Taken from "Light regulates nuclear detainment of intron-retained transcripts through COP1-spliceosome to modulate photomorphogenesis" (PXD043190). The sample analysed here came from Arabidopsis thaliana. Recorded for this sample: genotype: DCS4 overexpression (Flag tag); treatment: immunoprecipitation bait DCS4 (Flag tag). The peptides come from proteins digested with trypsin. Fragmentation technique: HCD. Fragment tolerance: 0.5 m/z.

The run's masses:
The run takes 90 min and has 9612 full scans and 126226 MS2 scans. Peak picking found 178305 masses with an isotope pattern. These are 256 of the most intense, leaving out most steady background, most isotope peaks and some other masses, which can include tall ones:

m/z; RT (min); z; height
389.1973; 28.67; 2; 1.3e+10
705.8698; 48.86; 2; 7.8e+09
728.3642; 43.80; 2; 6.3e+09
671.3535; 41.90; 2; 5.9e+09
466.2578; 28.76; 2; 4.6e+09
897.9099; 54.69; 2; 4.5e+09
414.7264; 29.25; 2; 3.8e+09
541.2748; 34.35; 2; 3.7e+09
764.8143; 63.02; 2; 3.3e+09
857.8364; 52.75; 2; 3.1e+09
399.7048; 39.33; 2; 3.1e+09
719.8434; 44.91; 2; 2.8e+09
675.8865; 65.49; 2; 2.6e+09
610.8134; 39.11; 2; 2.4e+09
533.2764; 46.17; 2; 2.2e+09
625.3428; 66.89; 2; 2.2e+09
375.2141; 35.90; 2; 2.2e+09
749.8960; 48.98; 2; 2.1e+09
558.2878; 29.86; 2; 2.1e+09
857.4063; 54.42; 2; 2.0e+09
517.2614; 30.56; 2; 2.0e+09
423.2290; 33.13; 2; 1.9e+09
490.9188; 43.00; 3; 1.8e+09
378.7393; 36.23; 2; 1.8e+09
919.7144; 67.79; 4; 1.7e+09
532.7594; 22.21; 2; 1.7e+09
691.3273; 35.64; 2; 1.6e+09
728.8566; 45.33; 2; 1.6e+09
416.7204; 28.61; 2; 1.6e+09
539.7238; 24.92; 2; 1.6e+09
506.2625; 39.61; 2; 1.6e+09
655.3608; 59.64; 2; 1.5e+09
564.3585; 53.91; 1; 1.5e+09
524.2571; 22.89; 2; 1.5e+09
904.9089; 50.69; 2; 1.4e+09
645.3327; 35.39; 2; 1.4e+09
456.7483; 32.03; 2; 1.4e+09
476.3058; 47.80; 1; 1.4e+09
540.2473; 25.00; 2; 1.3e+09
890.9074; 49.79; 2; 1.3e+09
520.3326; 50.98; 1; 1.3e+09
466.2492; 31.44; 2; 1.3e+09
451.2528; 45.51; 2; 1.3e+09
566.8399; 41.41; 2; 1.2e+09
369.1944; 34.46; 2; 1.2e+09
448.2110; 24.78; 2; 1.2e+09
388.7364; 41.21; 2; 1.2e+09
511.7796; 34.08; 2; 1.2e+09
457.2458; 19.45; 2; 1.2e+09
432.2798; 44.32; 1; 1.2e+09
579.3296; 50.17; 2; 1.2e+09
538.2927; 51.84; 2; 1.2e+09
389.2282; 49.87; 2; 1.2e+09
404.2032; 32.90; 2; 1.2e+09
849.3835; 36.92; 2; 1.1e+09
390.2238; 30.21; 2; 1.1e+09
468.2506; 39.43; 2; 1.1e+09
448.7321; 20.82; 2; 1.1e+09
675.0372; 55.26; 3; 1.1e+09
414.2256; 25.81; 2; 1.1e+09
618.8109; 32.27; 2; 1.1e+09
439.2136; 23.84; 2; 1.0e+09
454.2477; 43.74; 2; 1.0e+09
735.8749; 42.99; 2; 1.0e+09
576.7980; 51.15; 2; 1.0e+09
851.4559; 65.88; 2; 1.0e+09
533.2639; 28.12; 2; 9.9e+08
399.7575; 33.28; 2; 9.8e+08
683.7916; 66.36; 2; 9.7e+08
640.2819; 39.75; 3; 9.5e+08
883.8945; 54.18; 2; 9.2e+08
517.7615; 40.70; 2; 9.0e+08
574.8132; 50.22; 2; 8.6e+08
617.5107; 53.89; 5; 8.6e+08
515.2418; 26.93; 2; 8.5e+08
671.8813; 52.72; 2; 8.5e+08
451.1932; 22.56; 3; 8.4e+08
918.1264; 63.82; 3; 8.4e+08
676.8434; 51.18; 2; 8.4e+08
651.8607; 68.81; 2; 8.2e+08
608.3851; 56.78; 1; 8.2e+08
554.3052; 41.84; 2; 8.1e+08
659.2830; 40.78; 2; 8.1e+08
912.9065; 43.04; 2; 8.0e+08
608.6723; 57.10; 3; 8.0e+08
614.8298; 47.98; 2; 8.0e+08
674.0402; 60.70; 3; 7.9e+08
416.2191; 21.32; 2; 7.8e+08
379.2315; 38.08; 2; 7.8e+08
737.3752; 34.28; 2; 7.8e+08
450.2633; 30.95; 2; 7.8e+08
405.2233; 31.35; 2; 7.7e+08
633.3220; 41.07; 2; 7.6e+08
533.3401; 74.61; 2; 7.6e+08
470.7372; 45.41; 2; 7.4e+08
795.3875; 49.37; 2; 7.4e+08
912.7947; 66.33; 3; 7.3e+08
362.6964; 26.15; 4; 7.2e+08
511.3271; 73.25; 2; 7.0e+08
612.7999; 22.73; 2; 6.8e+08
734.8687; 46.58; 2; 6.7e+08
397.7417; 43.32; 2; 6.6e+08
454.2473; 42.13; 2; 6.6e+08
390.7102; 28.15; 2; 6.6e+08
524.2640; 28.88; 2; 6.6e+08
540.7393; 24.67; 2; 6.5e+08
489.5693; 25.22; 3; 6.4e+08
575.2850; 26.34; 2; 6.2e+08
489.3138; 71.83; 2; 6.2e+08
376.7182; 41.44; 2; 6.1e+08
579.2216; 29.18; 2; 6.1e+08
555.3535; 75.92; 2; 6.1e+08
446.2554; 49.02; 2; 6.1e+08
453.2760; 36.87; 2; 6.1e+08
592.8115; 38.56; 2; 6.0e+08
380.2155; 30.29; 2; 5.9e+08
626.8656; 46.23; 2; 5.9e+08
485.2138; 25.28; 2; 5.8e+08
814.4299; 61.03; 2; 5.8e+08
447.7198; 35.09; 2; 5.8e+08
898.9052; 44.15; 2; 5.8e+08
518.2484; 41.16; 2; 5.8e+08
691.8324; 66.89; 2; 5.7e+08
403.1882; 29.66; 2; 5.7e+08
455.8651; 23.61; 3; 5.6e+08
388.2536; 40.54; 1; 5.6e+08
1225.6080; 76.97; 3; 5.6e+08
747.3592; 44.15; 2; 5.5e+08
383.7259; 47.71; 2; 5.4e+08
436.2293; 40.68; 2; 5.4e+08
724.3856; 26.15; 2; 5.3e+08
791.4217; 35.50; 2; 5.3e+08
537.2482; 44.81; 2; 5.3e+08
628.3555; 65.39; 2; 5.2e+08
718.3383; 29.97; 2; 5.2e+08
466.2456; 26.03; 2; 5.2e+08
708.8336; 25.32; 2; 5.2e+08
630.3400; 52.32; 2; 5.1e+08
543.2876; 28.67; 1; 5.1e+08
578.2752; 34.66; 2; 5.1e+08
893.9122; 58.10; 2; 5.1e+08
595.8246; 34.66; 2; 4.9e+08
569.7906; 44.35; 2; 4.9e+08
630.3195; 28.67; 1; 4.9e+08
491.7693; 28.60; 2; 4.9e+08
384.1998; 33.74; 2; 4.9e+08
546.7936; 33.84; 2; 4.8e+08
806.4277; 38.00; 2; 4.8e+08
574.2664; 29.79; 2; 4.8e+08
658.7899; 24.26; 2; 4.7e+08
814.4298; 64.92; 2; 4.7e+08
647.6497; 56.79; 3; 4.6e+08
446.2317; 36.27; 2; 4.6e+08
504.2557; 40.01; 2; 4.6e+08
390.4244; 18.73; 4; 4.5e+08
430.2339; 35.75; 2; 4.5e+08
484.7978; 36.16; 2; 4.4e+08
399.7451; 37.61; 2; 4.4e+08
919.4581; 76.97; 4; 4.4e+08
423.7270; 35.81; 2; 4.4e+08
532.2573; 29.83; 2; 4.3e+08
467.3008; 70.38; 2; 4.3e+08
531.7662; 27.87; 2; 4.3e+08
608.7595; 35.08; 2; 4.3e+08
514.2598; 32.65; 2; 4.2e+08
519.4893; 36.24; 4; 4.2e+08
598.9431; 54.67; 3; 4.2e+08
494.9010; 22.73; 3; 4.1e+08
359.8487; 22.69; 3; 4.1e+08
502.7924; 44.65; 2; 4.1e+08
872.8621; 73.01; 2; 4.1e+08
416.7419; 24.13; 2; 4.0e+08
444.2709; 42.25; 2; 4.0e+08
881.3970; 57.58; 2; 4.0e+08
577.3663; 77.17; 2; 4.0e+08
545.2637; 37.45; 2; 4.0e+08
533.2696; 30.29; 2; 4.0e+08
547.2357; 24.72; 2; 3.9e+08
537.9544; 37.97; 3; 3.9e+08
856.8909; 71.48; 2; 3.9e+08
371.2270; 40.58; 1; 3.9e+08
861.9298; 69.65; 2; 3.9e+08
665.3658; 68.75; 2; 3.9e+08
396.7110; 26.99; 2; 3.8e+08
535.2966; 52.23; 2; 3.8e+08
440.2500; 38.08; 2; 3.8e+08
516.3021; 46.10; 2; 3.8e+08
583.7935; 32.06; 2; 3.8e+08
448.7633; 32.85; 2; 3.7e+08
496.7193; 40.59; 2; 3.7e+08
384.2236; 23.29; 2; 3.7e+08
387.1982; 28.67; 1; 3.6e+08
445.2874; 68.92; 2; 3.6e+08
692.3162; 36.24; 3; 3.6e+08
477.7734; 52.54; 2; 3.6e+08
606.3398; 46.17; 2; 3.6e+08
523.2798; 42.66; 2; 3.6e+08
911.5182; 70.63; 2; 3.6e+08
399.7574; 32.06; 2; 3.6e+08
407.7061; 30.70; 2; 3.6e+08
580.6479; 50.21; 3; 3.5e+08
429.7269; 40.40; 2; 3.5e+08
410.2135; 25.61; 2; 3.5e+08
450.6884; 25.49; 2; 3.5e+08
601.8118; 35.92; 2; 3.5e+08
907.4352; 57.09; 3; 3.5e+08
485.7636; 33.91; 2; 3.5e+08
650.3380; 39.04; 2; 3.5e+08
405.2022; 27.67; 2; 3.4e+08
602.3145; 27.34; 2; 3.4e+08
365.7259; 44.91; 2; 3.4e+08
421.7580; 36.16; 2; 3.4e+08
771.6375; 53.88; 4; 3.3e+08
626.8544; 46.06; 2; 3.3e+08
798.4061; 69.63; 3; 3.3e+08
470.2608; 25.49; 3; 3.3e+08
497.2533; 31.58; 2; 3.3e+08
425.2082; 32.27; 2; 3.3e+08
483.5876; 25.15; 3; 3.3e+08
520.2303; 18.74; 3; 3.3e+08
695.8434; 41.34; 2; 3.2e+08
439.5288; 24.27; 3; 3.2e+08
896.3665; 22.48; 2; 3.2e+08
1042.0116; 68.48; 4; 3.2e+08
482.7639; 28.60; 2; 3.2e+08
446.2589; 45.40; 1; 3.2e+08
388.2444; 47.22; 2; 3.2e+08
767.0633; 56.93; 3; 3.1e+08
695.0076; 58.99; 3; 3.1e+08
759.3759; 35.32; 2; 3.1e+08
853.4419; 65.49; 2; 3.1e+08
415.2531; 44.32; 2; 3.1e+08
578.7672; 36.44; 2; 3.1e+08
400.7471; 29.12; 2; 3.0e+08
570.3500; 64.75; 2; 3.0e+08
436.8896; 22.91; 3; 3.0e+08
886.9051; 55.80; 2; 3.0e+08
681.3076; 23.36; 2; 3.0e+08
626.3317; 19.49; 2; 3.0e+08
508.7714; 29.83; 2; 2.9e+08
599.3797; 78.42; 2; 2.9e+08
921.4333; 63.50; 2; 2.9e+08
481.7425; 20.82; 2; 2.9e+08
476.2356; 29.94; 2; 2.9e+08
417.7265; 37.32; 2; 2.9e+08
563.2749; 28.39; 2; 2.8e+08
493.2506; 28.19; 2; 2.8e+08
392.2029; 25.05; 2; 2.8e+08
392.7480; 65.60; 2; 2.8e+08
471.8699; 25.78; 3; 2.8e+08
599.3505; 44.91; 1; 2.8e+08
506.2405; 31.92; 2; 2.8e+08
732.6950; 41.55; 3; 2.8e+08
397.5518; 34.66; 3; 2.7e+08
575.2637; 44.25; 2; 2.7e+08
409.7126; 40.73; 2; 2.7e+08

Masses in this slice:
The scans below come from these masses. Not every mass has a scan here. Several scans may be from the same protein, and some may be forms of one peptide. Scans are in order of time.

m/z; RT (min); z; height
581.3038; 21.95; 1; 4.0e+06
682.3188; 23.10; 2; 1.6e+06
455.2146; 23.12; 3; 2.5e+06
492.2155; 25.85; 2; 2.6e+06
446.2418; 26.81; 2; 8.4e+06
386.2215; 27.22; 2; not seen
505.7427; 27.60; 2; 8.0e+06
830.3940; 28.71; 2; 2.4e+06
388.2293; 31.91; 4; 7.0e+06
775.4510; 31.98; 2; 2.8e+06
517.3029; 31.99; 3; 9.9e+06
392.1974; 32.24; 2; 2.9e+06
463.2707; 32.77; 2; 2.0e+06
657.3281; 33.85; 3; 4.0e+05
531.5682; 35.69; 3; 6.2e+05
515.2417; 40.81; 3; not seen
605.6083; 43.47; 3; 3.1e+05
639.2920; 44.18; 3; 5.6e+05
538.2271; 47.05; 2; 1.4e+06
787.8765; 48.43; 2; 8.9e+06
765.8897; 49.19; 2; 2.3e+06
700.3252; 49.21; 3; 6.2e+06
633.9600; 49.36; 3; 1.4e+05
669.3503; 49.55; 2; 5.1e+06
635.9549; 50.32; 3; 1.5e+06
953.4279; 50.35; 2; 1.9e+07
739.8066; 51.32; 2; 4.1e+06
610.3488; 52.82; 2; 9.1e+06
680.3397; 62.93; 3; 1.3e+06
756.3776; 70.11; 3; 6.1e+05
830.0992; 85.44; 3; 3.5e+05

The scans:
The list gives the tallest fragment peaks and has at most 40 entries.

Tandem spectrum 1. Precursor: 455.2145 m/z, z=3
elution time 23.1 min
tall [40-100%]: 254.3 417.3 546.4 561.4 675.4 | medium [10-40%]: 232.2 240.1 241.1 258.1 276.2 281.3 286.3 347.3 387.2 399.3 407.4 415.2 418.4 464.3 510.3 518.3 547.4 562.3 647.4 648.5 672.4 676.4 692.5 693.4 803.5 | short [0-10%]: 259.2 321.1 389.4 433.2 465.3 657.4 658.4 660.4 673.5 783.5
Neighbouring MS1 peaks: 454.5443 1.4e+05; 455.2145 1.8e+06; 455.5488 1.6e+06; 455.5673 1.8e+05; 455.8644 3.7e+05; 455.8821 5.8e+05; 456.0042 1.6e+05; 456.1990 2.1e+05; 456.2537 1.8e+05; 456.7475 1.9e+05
Labelled peaks: y2+ at 276.2; y3+ at 407.4; y4+ at 464.3; y5+ at 561.4; y5++ at 281.3; b2+ at 254.3; b3+ at 417.3; b4+ at 546.4; b5+ at 675.4; b6+ at 803.5; y6-NH3+ at 672.4; b3-H2O+ at 399.3; b5-H2O+ at 657.4; a3+ at 389.4; a4+ at 518.3; b3+ iso1 at 418.4; y4+ iso1 at 465.3; b4+ iso1 at 547.4; y5+ iso1 at 562.3; y6-NH3+ iso1 at 673.5; b5+ iso1 at 676.4
Proposed sequence: RPYEEQPGMEK [99%]

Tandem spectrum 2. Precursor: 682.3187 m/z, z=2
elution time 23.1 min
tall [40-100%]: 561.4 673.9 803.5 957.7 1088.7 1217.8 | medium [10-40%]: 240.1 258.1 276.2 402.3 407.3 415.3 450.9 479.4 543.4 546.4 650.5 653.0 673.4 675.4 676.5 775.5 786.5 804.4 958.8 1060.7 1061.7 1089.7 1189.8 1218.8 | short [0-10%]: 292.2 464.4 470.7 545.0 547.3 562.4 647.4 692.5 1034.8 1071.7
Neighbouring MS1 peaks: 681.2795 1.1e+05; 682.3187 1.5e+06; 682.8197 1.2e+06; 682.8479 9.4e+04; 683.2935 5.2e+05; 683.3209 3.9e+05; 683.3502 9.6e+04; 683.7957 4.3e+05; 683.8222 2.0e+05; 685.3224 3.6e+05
The same neutral mass as scan 1, at another charge and at about the same time. Recurring here: that scan's b4+, b5+, b6+, y2+, y3+, y4+ and y5+.
Labelled peaks: y2+ at 276.2; y3+ at 407.3; y4+ at 464.4; y5+ at 561.4; b4+ at 546.4; b5+ at 675.4; b6+ at 803.5; b6++ at 402.3; b7++ at 450.9; b8+ at 957.7; b8++ at 479.4; b9+ at 1088.7; b9++ at 545.0; b10+ at 1217.8; y5-H2O+ at 543.4; b6-NH3+ at 786.5; b9-NH3+ at 1071.7; a5+ at 647.4; a6+ at 775.5; y10-H2O+ or a10+ at 1189.8; prec-H2O++ at 673.4; y5+ iso1 at 562.4; b5+ iso1 at 676.5; b6+ iso1 at 804.4; b8+ iso1 at 958.8; b9+ iso1 at 1089.7; b10+ iso1 at 1218.8
Proposed sequence: RPYEEQPGMEK [99%]

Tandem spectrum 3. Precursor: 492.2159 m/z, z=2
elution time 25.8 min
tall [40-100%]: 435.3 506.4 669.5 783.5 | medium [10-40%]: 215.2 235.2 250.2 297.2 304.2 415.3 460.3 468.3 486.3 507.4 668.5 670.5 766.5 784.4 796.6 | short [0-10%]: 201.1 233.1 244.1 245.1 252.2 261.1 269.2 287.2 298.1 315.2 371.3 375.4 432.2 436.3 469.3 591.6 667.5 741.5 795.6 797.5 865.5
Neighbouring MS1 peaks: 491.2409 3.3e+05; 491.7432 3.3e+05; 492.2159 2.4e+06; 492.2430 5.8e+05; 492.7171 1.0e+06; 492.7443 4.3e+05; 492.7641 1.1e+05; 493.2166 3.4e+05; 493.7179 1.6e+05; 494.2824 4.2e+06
Labelled peaks: y2+ at 304.2; y3+ at 435.3; y4+ at 506.4; y5+ at 669.5; y6+ at 783.5; b2+ at 201.1; b3+ at 315.2; y6-NH3+ at 766.5; b3-H2O+ at 297.2; b4-H2O+ at 460.3; y3+ iso1 at 436.3; y4+ iso1 at 507.4; y5+ iso1 at 670.5; y6+ iso1 at 784.4
Proposed sequence: EANYAMER [99%]

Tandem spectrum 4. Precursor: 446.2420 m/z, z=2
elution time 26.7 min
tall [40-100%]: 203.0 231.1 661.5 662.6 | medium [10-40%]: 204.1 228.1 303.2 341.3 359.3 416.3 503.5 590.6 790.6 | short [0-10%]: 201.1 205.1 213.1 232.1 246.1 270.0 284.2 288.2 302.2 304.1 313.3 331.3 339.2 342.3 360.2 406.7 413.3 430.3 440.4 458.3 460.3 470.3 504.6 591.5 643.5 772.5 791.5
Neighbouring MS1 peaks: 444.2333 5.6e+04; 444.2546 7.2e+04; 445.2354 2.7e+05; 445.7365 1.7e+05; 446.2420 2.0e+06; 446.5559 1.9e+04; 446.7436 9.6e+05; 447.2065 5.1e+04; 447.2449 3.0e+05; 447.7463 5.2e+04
Labelled peaks: y3+ at 303.2; y4+ at 416.3; y5+ at 503.5; y6+ at 590.6; y7+ at 661.5; y7++ at 331.3; y8+ at 790.6; b2+ at 231.1; b3+ at 302.2; y7-H2O+ at 643.5; y8-H2O+ at 772.5; b2-H2O+ at 213.1; b3-H2O+ at 284.2; b5-H2O+ at 458.3; a2+ at 203.0; y5+ iso1 at 504.6; y6+ iso1 at 591.5; y7+ iso1 at 662.6; y8+ iso1 at 791.5
Proposed sequence: TEASSLVGK [99%]

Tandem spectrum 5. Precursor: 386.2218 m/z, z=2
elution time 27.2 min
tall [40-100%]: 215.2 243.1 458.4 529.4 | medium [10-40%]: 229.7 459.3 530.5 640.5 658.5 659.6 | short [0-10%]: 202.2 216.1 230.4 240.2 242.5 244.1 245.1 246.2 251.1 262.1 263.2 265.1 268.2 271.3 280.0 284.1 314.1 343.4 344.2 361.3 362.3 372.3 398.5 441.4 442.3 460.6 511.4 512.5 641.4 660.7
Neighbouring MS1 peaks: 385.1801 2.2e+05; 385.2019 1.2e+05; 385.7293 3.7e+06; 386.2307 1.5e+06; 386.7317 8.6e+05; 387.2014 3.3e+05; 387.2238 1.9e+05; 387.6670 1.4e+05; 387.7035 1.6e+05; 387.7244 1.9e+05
Labelled peaks: y2+ at 262.1; y3+ at 361.3; y4+ at 458.4; y4++ at 229.7; y5+ at 529.4; y6+ at 658.5; b2+ at 243.1; y3-NH3+ at 344.2; y4-NH3+ at 441.4; y5-H2O+ at 511.4; y6-H2O+ at 640.5; a2+ at 215.2; y3+ iso1 at 362.3; y4-NH3+ iso1 at 442.3; y4+ iso1 at 459.3; y5+ iso1 at 530.5; y6+ iso1 at 659.6
Proposed sequence: LEAPVSR [99%]

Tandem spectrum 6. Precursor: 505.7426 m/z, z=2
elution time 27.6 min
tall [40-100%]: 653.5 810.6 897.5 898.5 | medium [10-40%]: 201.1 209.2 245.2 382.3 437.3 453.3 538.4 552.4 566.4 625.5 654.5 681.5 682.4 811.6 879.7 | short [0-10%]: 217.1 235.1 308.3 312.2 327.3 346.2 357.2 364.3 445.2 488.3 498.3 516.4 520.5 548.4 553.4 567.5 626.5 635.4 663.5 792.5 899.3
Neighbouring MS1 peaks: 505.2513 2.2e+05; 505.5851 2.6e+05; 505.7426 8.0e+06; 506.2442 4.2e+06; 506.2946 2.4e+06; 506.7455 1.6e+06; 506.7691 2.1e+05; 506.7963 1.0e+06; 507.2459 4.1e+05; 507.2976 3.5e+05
Labelled peaks: y2+ at 245.2; y3+ at 382.3; y4+ at 453.3; y5+ at 552.4; y6+ at 681.5; y7+ at 810.6; y8+ at 897.5; b2+ at 201.1; y3-H2O+ at 364.3; y6-H2O+ at 663.5; y7-H2O+ at 792.5; b3-H2O+ at 312.2; y5+ iso1 at 553.4; y6+ iso1 at 682.4; y7+ iso1 at 811.6; y8+ iso1 at 898.5
Proposed sequence: ISEEVAHPE [99%]

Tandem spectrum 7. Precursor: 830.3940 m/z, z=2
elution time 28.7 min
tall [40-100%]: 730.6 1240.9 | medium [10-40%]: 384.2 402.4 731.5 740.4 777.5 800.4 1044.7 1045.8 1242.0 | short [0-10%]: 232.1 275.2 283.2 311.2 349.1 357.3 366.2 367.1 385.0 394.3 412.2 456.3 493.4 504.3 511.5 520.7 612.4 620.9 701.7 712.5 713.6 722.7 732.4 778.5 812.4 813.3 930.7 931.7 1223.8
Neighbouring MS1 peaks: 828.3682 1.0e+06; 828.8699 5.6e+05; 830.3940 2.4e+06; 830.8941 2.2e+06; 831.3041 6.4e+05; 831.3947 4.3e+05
Labelled peaks: y5+ at 504.3; y10+ at 1044.7; y12+ at 1240.9; y12++ at 620.9; y12-NH3+ at 1223.8; b5-H2O+ at 402.4; y7+ or b8+ at 730.6; y9+ or b10+ at 930.7; y10+ iso1 at 1045.8; y12+ iso1 at 1242.0
Proposed sequence: SGSSTPVNTVPENDGAK [90%]

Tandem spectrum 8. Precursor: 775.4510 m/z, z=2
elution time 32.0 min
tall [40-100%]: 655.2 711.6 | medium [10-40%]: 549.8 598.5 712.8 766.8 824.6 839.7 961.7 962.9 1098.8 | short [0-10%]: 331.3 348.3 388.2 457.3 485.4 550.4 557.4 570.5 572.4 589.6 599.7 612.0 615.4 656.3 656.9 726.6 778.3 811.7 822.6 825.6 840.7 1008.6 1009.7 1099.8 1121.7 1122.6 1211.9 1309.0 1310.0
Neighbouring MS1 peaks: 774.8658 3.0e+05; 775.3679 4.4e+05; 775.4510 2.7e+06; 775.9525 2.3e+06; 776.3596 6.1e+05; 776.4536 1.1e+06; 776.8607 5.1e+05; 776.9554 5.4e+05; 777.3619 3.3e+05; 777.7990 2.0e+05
Labelled peaks: y3+ at 331.3; y5+ at 557.4; y7+ at 711.6; y8+ at 824.6; y9+ at 961.7; y10+ at 1098.8; y10++ at 549.8; y11+ at 1211.9; y12+ at 1309.0; y12++ at 655.2; b5+ at 589.6; b6+ at 726.6; b7+ at 839.7; a7+ at 811.7; prec-H2O++ at 766.8; y7+ iso1 at 712.8; y8+ iso1 at 825.6; b7+ iso1 at 840.7; y9+ iso1 at 962.9; y10+ iso1 at 1099.8; y12+ iso1 at 1310.0
Proposed sequence: KLPIHHIPGPEGVR [99%]

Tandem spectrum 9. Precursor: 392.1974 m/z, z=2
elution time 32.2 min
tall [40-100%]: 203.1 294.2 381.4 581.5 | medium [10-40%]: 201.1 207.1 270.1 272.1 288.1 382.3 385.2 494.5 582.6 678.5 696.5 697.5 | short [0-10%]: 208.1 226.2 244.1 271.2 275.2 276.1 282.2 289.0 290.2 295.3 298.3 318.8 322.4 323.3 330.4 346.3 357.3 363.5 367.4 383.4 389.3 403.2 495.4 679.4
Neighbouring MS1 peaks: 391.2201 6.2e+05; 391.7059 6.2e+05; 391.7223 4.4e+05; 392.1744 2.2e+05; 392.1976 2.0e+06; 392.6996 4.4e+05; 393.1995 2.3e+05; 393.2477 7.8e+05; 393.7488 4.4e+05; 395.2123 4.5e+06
Labelled peaks: y2+ at 294.2; y3+ at 381.4; y4+ at 494.5; y5+ at 581.5; y6+ at 696.5; b2+ at 203.1; b3+ at 290.2; b4+ at 403.2; y3-H2O+ at 363.5; y6-H2O+ at 678.5; b3-H2O+ at 272.1; b4-H2O+ at 385.2; y3+ iso1 at 382.3; y5+ iso1 at 582.6; y6-H2O+ iso1 at 679.4; y6+ iso1 at 697.5
Proposed sequence: SDSLSFK [99%]

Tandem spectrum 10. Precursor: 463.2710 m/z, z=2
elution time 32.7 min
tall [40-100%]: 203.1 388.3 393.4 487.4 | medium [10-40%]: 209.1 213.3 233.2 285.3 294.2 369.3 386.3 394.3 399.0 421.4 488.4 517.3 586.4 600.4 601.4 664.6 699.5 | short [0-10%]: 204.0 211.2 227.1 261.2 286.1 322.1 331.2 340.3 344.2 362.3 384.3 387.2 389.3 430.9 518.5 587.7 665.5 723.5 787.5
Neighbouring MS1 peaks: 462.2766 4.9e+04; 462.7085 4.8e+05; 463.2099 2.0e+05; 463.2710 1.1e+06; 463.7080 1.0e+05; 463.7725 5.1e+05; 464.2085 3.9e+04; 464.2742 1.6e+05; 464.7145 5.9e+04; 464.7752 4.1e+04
Labelled peaks: y2+ at 203.1; y3+ at 331.2; y4+ at 388.3; y5+ at 487.4; y6+ at 586.4; y7+ at 699.5; y8++ at 399.0; b2+ at 227.1; b3+ at 340.3; b7+ at 723.5; b7++ at 362.3; b2-H2O+ at 209.1; b3-H2O+ at 322.1; b4-H2O+ at 421.4; y4+ iso1 at 389.3; y5+ iso1 at 488.4
Proposed sequence: EPLVVGKPS [50%]; EPIVVGKPS [50%]
Mass alone cannot separate the I and L versions.

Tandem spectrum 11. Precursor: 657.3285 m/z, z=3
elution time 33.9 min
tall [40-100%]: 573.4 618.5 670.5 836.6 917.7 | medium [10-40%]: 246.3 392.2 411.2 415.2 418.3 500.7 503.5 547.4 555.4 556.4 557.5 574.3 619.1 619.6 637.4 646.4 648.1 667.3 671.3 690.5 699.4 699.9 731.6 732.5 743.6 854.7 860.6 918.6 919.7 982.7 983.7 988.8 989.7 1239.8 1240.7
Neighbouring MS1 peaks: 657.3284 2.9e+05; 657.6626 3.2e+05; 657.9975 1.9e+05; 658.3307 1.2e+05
Labelled peaks: y2+ at 246.3; y4+ at 418.3; y5+ at 547.4; y6+ at 618.5; y7+ at 731.6; y8+ at 860.6; y9+ at 917.7; y10+ at 988.8; y14++ at 699.4; b5+ at 573.4; b6+ at 670.5; b8+ at 854.7; b9+ at 982.7; b12+ at 1239.8; y14-H2O++ at 690.5; b5-H2O+ at 555.4; b8-H2O+ at 836.6; b5+ iso1 at 574.3; b6+ iso1 at 671.3; y7+ iso1 at 732.5; y9+ iso1 at 918.6; b9+ iso1 at 983.7; y10+ iso1 at 989.7; b12+ iso1 at 1240.7
Proposed sequence: KVSEEPPSQAGEIAEGDVK [99%]

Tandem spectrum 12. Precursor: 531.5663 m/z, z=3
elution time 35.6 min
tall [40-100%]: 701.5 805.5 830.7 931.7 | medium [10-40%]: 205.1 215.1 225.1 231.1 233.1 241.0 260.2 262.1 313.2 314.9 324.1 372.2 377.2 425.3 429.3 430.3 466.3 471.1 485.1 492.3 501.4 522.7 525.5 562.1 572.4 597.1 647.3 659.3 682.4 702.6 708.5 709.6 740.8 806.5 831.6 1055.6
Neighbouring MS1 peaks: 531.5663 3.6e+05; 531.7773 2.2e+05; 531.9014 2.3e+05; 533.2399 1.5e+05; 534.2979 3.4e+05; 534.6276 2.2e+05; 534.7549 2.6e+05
Labelled peaks: nothing assigned
Proposed sequence: unassigned

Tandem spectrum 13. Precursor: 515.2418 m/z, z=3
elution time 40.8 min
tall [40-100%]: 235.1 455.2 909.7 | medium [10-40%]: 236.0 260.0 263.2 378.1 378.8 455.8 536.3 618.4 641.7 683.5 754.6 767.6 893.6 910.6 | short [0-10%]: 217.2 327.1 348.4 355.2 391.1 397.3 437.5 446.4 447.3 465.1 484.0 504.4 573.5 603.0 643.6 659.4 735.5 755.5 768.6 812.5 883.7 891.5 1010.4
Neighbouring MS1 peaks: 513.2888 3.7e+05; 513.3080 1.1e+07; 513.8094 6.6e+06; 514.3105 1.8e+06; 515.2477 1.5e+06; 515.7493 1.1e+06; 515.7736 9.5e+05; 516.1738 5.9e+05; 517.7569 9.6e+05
Labelled peaks: y3+ at 391.1; y4+ at 504.4; y6+ at 618.4; y7++ at 378.1; y8+ at 812.5; y9+ at 909.7; y9++ at 455.2; y13++ at 641.7; b2+ at 263.2; y9-H2O+ at 891.5; y9-H2O++ at 446.4; a2+ at 235.1; y9+ iso1 at 910.6
Proposed sequence: DFGDSIPGHGGITDR [95%]

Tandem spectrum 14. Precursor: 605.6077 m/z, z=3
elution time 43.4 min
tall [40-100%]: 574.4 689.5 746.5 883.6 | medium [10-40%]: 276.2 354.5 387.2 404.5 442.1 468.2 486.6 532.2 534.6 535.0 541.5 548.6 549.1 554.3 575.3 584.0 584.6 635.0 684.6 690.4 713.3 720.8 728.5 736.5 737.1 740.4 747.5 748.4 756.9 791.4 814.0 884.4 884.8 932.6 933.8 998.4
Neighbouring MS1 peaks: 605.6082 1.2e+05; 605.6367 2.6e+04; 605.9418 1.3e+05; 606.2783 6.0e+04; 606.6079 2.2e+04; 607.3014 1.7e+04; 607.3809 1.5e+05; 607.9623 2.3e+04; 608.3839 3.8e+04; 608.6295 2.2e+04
Labelled peaks: y5+ at 574.4; y6+ at 689.5; y7+ at 746.5; y8+ at 932.6; y13++ at 814.0; b6+ at 736.5; b7+ at 883.6; y7-H2O+ at 728.5; y2+ or a3+ at 276.2; y5+ iso1 at 575.3; y6+ iso1 at 690.4; y7+ iso1 at 747.5; b7+ iso1 at 884.4
Proposed sequence: STDRFEM[Oxidation]WGDGLQTR [99%]

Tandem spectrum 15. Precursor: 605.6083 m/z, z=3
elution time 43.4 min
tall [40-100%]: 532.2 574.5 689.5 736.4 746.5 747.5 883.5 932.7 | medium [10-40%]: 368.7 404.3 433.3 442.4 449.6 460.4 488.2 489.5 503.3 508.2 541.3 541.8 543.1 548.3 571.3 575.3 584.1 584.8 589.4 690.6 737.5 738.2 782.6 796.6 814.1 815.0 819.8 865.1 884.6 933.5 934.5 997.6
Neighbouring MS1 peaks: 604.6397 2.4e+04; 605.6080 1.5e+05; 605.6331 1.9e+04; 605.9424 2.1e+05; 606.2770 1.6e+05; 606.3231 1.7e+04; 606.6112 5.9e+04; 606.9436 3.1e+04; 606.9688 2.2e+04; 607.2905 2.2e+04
The same precursor as scan 14 and at about the same time. The peaks in common include that scan's b6+, b7+, y5+, y6+, y7+, y8+ and y13++.
Labelled peaks: y3+ at 404.3; y5+ at 574.5; y6+ at 689.5; y7+ at 746.5; y8+ at 932.7; y13++ at 814.1; y13+++ at 543.1; b4+ at 460.4; b6+ at 736.4; b6++ at 368.7; b7+ at 883.5; b5-H2O+ at 589.4; b7-H2O++ at 433.3; b7++ or b4-H2O+ at 442.4; y5+ iso1 at 575.3; y6+ iso1 at 690.6; b6+ iso1 at 737.5; b7+ iso1 at 884.6; y8+ iso1 at 933.5
Proposed sequence: STDRFEM[Oxidation]WGDGLQTR [99%]

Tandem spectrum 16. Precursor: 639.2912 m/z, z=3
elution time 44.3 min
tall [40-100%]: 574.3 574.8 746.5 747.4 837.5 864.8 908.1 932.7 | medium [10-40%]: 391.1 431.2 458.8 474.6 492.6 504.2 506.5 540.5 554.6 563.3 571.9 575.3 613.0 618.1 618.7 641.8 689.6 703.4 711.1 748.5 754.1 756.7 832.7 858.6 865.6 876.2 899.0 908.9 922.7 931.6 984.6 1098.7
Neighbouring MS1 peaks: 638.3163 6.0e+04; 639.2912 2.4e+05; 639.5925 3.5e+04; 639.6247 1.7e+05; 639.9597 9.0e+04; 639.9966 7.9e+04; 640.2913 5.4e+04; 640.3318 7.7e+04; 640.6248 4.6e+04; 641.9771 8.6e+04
Against scan 15, the neutral mass is about 101.05 Da heavier. Shared peaks include scan 15's y5+, y6+, y7+ and y8+. Moved by the same mass, divided by the ion's charge: scan 15's b6+ to 837.5 (b7+ here), b7+ to 984.6 (b8+ here), y13++ to 864.8 (y14++ here).
Labelled peaks: y5+ at 574.3; y6+ at 689.6; y7+ at 746.5; y8+ at 932.7; y9++ at 540.5; y12++ at 756.7; y14++ at 864.8; y15++ at 908.1; b7+ at 837.5; b8+ at 984.6; y7+ iso1 at 747.4
Proposed sequence: TSTDRFEM[Oxidation]WGDGLQTR [99%]

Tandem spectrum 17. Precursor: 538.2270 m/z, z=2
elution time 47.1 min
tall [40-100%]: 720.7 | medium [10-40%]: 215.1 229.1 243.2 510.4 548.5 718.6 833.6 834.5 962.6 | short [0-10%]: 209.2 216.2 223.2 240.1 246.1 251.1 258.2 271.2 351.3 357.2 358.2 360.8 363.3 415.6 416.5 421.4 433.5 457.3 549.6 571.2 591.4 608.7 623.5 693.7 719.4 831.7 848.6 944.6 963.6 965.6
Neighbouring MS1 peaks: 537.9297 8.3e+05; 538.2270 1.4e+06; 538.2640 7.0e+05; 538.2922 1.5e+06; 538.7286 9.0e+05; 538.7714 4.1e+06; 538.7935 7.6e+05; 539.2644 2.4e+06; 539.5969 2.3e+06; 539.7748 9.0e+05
Labelled peaks: y2+ at 271.2; y3+ at 457.3; y5+ at 718.6; y6+ at 833.6; y7+ at 962.6; b2+ at 243.2; b3+ at 358.2; y7-H2O+ at 944.6; a2+ at 215.1; a5+ at 591.4; y5+ iso1 at 719.4; y6+ iso1 at 834.5; y7+ iso1 at 963.6
Proposed sequence: LEDFNWDH [99%]

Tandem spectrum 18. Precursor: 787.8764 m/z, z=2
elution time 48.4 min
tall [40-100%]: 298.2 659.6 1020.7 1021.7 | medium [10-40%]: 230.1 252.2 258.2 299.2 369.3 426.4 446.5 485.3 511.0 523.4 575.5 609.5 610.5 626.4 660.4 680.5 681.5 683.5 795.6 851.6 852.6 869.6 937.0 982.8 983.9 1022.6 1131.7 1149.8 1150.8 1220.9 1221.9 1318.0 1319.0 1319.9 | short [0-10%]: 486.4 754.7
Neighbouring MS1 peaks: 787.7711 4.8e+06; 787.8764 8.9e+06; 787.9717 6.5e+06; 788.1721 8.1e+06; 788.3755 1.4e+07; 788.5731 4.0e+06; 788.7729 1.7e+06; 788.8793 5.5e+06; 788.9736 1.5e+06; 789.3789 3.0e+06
Labelled peaks: y4+ at 446.5; y5+ at 609.5; y6+ at 680.5; y7+ at 795.6; y9+ at 1020.7; y9++ at 511.0; y10+ at 1149.8; y10++ at 575.5; y11+ at 1220.9; y12+ at 1318.0; y12++ at 659.6; b2+ at 258.2; b4+ at 426.4; y10-H2O+ at 1131.7; y6+ iso1 at 681.5; y9+ iso1 at 1021.7; y10+ iso1 at 1150.8; y11+ iso1 at 1221.9; y12+ iso1 at 1319.0
Proposed sequence: AWPAEPQDAYGLEK [99%]

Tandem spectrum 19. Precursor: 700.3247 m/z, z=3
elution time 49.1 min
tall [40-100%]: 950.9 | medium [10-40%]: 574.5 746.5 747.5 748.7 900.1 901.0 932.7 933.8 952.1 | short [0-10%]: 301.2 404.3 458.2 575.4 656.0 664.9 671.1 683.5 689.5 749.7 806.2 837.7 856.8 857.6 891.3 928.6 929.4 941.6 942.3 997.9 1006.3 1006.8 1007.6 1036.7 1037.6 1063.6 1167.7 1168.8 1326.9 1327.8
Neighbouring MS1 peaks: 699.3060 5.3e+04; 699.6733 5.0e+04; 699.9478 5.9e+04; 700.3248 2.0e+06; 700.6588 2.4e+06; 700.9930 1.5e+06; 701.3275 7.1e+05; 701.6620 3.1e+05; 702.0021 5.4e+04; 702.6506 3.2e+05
Relative to scan 16, the neutral mass is about 183.10 Da heavier. The peaks in common include that scan's y5+, y6+, y7+ and y8+. Shifted by that mass: scan 16's b8+ to 1167.7 (b10+ here).
Labelled peaks: y3+ at 404.3; y5+ at 574.5; y6+ at 689.5; y7+ at 746.5; y8+ at 932.7; y9+ at 1063.6; y13++ at 806.2; y14++ at 856.8; y15++ at 900.1; b3+ at 301.2; b9+ at 1036.7; b10+ at 1167.7; y16-H2O++ at 941.6; y5+ iso1 at 575.4; y7+ iso1 at 747.5; y8+ iso1 at 933.8; b9+ iso1 at 1037.6; b10+ iso1 at 1168.8
Proposed sequence: AQTSTDRFEMWGDGLQTR [99%]

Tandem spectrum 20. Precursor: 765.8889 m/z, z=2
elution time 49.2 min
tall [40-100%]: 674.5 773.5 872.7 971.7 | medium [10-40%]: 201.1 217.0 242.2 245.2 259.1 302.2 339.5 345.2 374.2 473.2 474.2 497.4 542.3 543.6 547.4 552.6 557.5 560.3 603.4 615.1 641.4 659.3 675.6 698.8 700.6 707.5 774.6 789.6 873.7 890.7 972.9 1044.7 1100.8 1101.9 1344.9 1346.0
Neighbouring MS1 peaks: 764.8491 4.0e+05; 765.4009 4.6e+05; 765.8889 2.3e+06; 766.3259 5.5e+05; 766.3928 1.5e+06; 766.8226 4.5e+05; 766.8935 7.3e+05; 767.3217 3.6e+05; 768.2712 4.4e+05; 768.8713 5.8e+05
Labelled peaks: y3+ at 345.2; y5+ at 603.4; y6+ at 674.5; y7+ at 773.5; y8+ at 872.7; y9+ at 971.7; y10+ at 1100.8; y12+ at 1344.9; b3+ at 302.2; b5+ at 560.3; b6+ at 659.3; b5-H2O+ at 542.3; b6-H2O+ at 641.4; y6+ iso1 at 675.6; y7+ iso1 at 774.6; y8+ iso1 at 873.7; y10+ iso1 at 1101.9; y12+ iso1 at 1346.0
Proposed sequence: SVDEEVVVAEEGIR [98%]

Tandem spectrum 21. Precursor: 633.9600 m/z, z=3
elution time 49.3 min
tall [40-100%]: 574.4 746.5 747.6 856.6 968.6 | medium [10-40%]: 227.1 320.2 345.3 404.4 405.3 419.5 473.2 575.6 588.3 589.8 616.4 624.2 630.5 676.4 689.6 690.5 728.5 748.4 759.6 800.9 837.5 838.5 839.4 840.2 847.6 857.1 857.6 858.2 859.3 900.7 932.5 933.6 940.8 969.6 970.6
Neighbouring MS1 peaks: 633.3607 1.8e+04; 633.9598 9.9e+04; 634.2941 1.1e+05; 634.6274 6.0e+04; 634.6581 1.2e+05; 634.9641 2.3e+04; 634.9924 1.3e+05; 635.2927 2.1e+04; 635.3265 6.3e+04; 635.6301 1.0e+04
Compared with scan 16, the neutral mass is about 15.99 Da lighter. Recurring here: scan 16's b7+, y5+, y6+, y7+ and y8+. Shifted by that mass, divided by the ion's charge: that scan's b8+ to 968.6, y14++ to 856.6.
Labelled peaks: y3+ at 404.4; y5+ at 574.4; y6+ at 689.6; y6++ at 345.3; y7+ at 746.5; y8+ at 932.5; y14++ at 856.6; b7+ at 837.5; b7++ at 419.5; b8+ at 968.6; y7-H2O+ at 728.5; y14-H2O++ at 847.6; y7+ iso1 at 747.6; b8+ iso1 at 969.6
Proposed sequence: TSTDRFEMWGDGLQTR [99%]

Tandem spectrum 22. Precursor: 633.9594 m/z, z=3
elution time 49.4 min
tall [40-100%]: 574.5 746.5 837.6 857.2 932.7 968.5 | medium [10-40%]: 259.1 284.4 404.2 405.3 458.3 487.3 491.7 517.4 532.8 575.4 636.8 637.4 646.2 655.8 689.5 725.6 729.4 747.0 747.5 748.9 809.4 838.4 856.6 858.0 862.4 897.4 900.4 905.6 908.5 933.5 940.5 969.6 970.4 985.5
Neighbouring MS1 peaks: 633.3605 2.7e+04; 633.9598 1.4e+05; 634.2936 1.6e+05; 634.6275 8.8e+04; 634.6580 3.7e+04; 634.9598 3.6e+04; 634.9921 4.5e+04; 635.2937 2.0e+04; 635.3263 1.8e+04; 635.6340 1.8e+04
Same precursor as scan 21 and at about the same time. Recurring here: scan 21's b7+, b8+, y3+, y5+, y6+, y7+, y8+ and y14++.
Labelled peaks: y3+ at 404.2; y4+ at 517.4; y5+ at 574.5; y6+ at 689.5; y7+ at 746.5; y8+ at 932.7; y14++ at 856.6; y15++ at 900.4; b7+ at 837.6; b8+ at 968.5; a7+ at 809.4; y5+ iso1 at 575.4; y8+ iso1 at 933.5; b8+ iso1 at 969.6
Proposed sequence: TSTDRFEMWGDGLQTR [99%]

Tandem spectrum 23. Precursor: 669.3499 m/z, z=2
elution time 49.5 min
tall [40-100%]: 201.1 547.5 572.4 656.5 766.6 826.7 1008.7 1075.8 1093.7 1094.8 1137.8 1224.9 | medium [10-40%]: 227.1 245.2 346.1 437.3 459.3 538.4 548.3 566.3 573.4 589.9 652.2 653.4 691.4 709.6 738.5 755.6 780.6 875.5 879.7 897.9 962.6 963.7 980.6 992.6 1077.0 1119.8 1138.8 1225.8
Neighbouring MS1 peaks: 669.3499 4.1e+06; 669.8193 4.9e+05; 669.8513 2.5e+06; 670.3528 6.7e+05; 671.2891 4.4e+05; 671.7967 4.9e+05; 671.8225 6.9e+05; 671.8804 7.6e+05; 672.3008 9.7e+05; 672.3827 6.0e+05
Compared with scan 6, this peptide measures about 327.21 Da heavier. The peaks in common include that scan's b2+. Moved by the same mass: scan 6's y2+ to 572.4 (y5+ here), y3+ to 709.6 (y6+ here), y4+ to 780.6 (y7+ here), y5+ to 879.7 (y8+ here), y6+ to 1008.7 (y9+ here).
Labelled peaks: y2+ at 245.2; y3+ at 346.1; y5+ at 572.4; y6+ at 709.6; y7+ at 780.6; y8+ at 879.7; y9+ at 1008.7; y10+ at 1137.8; y11+ at 1224.9; b2+ at 201.1; b4+ at 459.3; b7+ at 766.6; b9+ at 992.6; b10+ at 1093.7; b10++ at 547.5; y6-H2O+ at 691.4; b10-H2O++ at 538.4; y5+ iso1 at 573.4; b10+ iso1 at 1094.8; y10+ iso1 at 1138.8; y11+ iso1 at 1225.8
Proposed sequence: ISEEVAHPETLL [99%]

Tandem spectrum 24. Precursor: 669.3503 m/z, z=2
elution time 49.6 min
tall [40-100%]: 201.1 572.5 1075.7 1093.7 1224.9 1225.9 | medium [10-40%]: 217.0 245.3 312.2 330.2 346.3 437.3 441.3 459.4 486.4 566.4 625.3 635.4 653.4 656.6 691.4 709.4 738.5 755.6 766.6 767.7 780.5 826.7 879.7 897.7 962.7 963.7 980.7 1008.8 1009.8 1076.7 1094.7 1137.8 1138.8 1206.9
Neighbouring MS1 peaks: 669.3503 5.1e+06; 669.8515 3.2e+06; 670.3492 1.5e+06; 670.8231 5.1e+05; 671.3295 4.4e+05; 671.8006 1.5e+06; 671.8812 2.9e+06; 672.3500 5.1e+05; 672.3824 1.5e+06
The same precursor as scan 23 and at about the same time. The peaks in common include that scan's y3+, y5+, y6+, y7+, y8+, y9+, y10+ and y11+.
Labelled peaks: y2+ at 245.3; y3+ at 346.3; y5+ at 572.5; y6+ at 709.4; y7+ at 780.5; y8+ at 879.7; y9+ at 1008.8; y10+ at 1137.8; y11+ at 1224.9; b2+ at 201.1; b3+ at 330.2; b4+ at 459.4; b7+ at 766.6; b10+ at 1093.7; b11+ at 1206.9; b3-H2O+ at 312.2; b4-H2O+ at 441.3; b10-H2O+ at 1075.7; a7+ at 738.5; y9+ iso1 at 1009.8; b10-H2O+ iso1 at 1076.7; b10+ iso1 at 1094.7; y10+ iso1 at 1138.8; y11+ iso1 at 1225.9
Proposed sequence: ISEEVAHPETLL [99%]

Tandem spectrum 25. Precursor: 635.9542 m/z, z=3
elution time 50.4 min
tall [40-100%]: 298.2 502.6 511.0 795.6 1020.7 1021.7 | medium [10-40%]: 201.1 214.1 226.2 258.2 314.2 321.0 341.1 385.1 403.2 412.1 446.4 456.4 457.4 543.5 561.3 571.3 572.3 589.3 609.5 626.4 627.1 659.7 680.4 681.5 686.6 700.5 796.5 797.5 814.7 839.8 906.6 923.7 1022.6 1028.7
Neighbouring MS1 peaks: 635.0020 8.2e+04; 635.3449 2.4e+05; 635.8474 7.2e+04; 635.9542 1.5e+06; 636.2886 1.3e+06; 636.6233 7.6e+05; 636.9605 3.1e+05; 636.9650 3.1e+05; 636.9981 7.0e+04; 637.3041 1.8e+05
Relative to scan 18, this peptide measures about 331.10 Da heavier. Recurring here: scan 18's y4+, y5+, y6+, y7+, y9+, y9++ and y12++. Shifted by that mass: scan 18's b2+ to 589.3 (b5+ here).
Labelled peaks: y4+ at 446.4; y5+ at 609.5; y6+ at 680.4; y6++ at 341.1; y7+ at 795.6; y8+ at 923.7; y9+ at 1020.7; y9++ at 511.0; y12++ at 659.7; b4+ at 403.2; b5+ at 589.3; b6+ at 686.6; y2-H2O+ at 258.2; y8-NH3+ at 906.6; b3-H2O+ at 314.2; b5-H2O+ at 571.3; y6+ iso1 at 681.5; y7+ iso1 at 796.5; y9+ iso1 at 1021.7
Proposed sequence: ESDAWPAEPQDAYGLEK [99%]

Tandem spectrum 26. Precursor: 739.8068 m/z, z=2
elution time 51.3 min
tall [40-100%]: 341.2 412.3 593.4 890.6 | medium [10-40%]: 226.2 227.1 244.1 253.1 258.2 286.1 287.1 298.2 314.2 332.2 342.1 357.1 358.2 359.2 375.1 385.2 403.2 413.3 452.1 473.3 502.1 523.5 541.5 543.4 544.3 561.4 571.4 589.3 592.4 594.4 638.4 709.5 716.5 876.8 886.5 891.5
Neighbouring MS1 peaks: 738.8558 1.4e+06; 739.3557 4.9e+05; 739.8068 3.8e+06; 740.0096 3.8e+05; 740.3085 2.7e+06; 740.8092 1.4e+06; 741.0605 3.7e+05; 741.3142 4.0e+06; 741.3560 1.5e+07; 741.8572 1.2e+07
Against scan 25, this peptide measures about 427.24 Da lighter. Recurring here: that scan's b4+ and b5+. Shifted by that mass: scan 25's y6+ to 253.1 (y2+ here), y9+ to 593.4 (y5+ here).
Labelled peaks: y2+ at 253.1; y5+ at 593.4; y8+ at 890.6; b3+ at 332.2; b4+ at 403.2; b5+ at 589.3; b8+ at 886.5; b3-H2O+ at 314.2; b4-H2O+ at 385.2; b5-H2O+ at 571.4; a5+ at 561.4; y5+ iso1 at 594.4; y8+ iso1 at 891.5
Proposed sequence: ESDAWPAEPQDAY [60%]

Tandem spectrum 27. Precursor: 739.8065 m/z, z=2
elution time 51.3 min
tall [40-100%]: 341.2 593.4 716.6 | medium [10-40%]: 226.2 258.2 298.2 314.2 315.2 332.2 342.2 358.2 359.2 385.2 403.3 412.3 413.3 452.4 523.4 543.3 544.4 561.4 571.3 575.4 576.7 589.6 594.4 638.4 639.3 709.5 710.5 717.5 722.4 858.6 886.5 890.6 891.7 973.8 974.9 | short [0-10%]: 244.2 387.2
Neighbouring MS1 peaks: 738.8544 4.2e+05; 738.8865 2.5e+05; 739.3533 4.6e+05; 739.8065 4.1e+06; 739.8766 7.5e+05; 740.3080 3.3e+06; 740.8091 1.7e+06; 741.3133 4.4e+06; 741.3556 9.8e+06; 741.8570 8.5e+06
Labelled peaks: y5+ at 593.4; y6+ at 722.4; y8+ at 890.6; b3+ at 332.2; b4+ at 403.3; b8+ at 886.5; y5-H2O+ at 575.4; b3-H2O+ at 314.2; b4-H2O+ at 385.2; b5-H2O+ at 571.3; a5+ at 561.4; y5+ iso1 at 594.4; y8+ iso1 at 891.7
Proposed sequence: ESDAWPAEPQDAY [80%]

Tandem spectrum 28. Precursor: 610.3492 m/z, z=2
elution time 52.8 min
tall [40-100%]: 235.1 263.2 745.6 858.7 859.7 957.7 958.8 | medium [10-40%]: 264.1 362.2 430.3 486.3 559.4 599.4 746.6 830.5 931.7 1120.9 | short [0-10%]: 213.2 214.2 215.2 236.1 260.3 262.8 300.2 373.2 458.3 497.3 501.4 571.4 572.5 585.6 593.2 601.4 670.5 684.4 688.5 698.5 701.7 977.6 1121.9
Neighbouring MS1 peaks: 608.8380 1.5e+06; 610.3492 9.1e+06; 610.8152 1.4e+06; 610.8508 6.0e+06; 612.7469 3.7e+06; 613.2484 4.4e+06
Labelled peaks: y2+ at 260.3; y4+ at 430.3; y5+ at 559.4; y6+ at 688.5; y7+ at 745.6; y8+ at 858.7; y9+ at 957.7; y10+ at 1120.9; b2+ at 263.2; b3+ at 362.2; y6-H2O+ at 670.5; b4-NH3+ at 458.3; a2+ at 235.1; prec-H2O++ at 601.4; y7+ iso1 at 746.6; y8+ iso1 at 859.7; y10+ iso1 at 1121.9
Proposed sequence: VYVIGEEGILK [99%]

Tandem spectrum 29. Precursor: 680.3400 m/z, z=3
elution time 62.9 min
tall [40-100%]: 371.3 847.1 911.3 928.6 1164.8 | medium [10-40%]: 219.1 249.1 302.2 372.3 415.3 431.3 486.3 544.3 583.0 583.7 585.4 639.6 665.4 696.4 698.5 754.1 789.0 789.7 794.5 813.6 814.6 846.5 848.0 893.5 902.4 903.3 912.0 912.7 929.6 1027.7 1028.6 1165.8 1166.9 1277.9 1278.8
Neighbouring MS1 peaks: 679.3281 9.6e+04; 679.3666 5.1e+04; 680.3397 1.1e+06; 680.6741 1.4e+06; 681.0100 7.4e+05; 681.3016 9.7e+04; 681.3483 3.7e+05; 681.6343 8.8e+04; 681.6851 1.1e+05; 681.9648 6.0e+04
Labelled peaks: y3+ at 371.3; y4+ at 486.3; y5+ at 585.4; y6+ at 698.5; y7+ at 813.6; y8+ at 928.6; y9+ at 1027.7; y10+ at 1164.8; y10++ at 583.0; y11+ at 1277.9; y11++ at 639.6; y14++ at 789.0; y15++ at 846.5; y16++ at 911.3; b2+ at 219.1; y3+ iso1 at 372.3; y8+ iso1 at 929.6; y10+ iso1 at 1165.8; y11+ iso1 at 1278.8
Proposed sequence: AFEDADIIHVDDIVDPVR [99%]

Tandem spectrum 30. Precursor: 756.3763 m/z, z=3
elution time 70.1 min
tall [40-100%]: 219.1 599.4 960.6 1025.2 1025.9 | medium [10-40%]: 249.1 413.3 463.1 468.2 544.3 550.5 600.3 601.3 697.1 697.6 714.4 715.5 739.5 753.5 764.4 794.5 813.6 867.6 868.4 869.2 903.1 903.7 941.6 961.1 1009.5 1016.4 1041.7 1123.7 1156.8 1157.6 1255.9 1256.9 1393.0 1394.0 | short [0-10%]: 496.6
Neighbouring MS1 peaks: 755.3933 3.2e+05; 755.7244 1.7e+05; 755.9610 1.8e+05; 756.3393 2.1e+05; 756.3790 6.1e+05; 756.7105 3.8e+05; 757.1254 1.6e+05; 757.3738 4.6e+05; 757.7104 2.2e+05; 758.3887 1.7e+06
Relative to scan 29, the neutral mass is about 228.11 Da heavier. Shared peaks include that scan's b2+. Moved by the same mass: scan 29's y3+ to 599.4 (y5+ here), y4+ to 714.4 (y6+ here), y5+ to 813.6 (y7+ here), y7+ to 1041.7 (y9+ here), y8+ to 1156.8 (y10+ here).
Labelled peaks: y5+ at 599.4; y6+ at 714.4; y7+ at 813.6; y9+ at 1041.7; y10+ at 1156.8; y11+ at 1255.9; y12+ at 1393.0; y12++ at 697.1; y13++ at 753.5; y15++ at 867.6; y16++ at 903.1; y17++ at 960.6; y18++ at 1025.2; b2+ at 219.1; b4+ at 463.1; y18-H2O++ at 1016.4; y5+ iso1 at 600.3; y6+ iso1 at 715.5; y10+ iso1 at 1157.6; y11+ iso1 at 1256.9; y12+ iso1 at 1394.0
Proposed sequence: AFEDADIIHVDDIVDPVRDL [99%]

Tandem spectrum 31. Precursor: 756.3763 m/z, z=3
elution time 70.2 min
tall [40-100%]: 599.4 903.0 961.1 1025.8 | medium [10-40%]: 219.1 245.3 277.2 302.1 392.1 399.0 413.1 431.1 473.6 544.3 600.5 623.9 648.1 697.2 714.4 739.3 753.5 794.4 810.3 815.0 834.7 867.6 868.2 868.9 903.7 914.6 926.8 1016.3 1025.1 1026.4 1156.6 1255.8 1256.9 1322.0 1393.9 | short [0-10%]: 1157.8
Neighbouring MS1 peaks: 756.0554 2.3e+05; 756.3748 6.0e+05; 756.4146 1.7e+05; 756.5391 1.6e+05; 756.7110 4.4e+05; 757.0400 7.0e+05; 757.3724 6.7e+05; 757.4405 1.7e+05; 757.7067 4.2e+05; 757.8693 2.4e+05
The same precursor as scan 30 and at about the same time. The peaks in common include scan 30's y6+, y10+, y11+, y12++, y13++, y15++, y16++ and y18++.
Labelled peaks: y5+ at 599.4; y6+ at 714.4; y8+ at 926.8; y10+ at 1156.6; y11+ at 1255.8; y12++ at 697.2; y13++ at 753.5; y14++ at 810.3; y15++ at 867.6; y16++ at 903.0; y18++ at 1025.1; b2+ at 219.1; y18-H2O++ at 1016.3; y5+ iso1 at 600.5; y10+ iso1 at 1157.8; y11+ iso1 at 1256.9
Proposed sequence: AFEDADIIHVDDIVDPVRDL [99%]

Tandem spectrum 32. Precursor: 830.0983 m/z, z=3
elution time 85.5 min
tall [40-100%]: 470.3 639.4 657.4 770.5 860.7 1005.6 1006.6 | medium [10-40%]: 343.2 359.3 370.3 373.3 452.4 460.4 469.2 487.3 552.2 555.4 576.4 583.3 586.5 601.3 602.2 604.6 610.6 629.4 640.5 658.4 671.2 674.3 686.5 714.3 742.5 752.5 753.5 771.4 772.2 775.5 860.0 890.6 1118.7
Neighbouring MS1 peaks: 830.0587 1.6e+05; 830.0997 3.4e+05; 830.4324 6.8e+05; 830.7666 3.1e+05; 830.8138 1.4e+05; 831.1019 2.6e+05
Labelled peaks: y3+ at 359.3; y4+ at 460.4; y7+ at 775.5; y8+ at 890.6; y9+ at 1005.6; y10+ at 1118.7; y16++ at 860.0; b7+ at 586.5; b8+ at 657.4; b9+ at 770.5; b9-H2O+ at 752.5; b16++ or a9+ at 742.5; b8+ iso1 at 658.4; b9+ iso1 at 771.4; y9+ iso1 at 1006.6
Proposed sequence: AVGGSLTAIPGLSDMIDDTVDTIVK [90%]

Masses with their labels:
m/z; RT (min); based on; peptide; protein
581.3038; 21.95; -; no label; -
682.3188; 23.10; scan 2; RPYEEQPGMEK; Selenoprotein O (A0A178U9F5)
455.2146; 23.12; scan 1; RPYEEQPGMEK; Selenoprotein O (A0A178U9F5)
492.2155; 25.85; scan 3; EANYAMER; Selenoprotein O (A0A178U9F5)
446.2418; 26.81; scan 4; TEASSLVGK; MLP28
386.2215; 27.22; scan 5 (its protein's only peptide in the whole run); LEAPVSR; 3-methyl-2-oxobutanoate dehydrogenase (2-methylpropanoyl-transferring) (A0A5S9WMK4) (or a close relative) (rests on one peptide)
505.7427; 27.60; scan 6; ISEEVAHPE; MLP28 (or a close relative)
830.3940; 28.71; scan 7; SGSSTPVNTVPENDGAK; CLB
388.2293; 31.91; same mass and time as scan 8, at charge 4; KLPIHHIPGPEGVR; At5g28840
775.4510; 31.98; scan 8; KLPIHHIPGPEGVR; At5g28840
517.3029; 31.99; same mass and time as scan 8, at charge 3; KLPIHHIPGPEGVR; At5g28840
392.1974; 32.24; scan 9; SDSLSFK; Selenoprotein O (A0A178U9F5)
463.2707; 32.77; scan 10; EPLVVGKPS (I or L uncertain); PGLP1B (or a close relative)
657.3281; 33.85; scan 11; KVSEEPPSQAGEIAEGDVK; ubiquitinyl hydrolase 1 (A0A7G2DRW9)
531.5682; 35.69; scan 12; no label; -
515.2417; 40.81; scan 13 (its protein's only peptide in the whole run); DFGDSIPGHGGITDR; CDS1 (or a close relative) (rests on one peptide)
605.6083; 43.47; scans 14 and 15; STDRFEM[Oxidation]WGDGLQTR; At5g28840
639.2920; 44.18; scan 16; TSTDRFEM[Oxidation]WGDGLQTR; At5g28840
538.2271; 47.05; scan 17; LEDFNWDH; Selenoprotein O (A0A178U9F5)
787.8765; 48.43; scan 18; AWPAEPQDAYGLEK; At5g28840
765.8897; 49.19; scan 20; SVDEEVVVAEEGIR; CGS1
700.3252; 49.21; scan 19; AQTSTDRFEMWGDGLQTR; At5g28840
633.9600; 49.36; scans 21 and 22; TSTDRFEMWGDGLQTR; At5g28840
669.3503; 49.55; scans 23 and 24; ISEEVAHPETLL; MLP28 (or a close relative)
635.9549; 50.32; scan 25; ESDAWPAEPQDAYGLEK; At5g28840
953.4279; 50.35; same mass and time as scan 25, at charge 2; ESDAWPAEPQDAYGLEK; At5g28840
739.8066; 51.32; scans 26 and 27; ESDAWPAEPQDAY (uncertain); At5g28840, if the peptide is right
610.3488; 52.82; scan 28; VYVIGEEGILK; PGLP1B (or a close relative)
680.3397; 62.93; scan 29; AFEDADIIHVDDIVDPVR; YchF1
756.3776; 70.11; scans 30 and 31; AFEDADIIHVDDIVDPVRDL; YchF1
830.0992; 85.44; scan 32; AVGGSLTAIPGLSDMIDDTVDTIVK; CLB

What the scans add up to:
- Scans 1, 2, 3, 9 and 17: 4 peptides of Selenoprotein O (AXX17_At5g12450, A0A178U9F5). These scans cover residues 92-99, 332-338, 451-458 and 602-612 of its 633 residues.
- Scans 4, 6, 23 and 24: 3 peptides of MLP-like protein 28 (MLP28, Q9SSK9). These scans cover residues 17-25 and 144-155 of its 335 residues. 2 of the peptides could also come from a close relative.
- Scans 7 and 32: 2 peptides of Calcium-dependent lipid-binding protein (CLB, Q9LEX1). These scans cover residues 210-234 and 492-508 of its 510 residues.
- Scans 8, 14, 15, 16, 18, 19, 21, 22 and 25: 6 peptides of GDP-mannose 3,5-epimerase (At5g28840, Q93VR3). These scans cover residues 162-178, 226-243 and 291-304 of its 377 residues. Scans 26 and 27 may belong here too.
- Scans 10 and 28: 2 peptides of Phosphoglycolate phosphatase 1B, chloroplastic (PGLP1B, P0DKC4). These scans cover residues 166-176 and 275-283 of its 362 residues. Each could also come from a close relative.
- Scans 29, 30 and 31: 2 peptides of Obg-like ATPase 1 (YchF1, Q9SA73). These scans cover residues 128-147 of its 394 residues.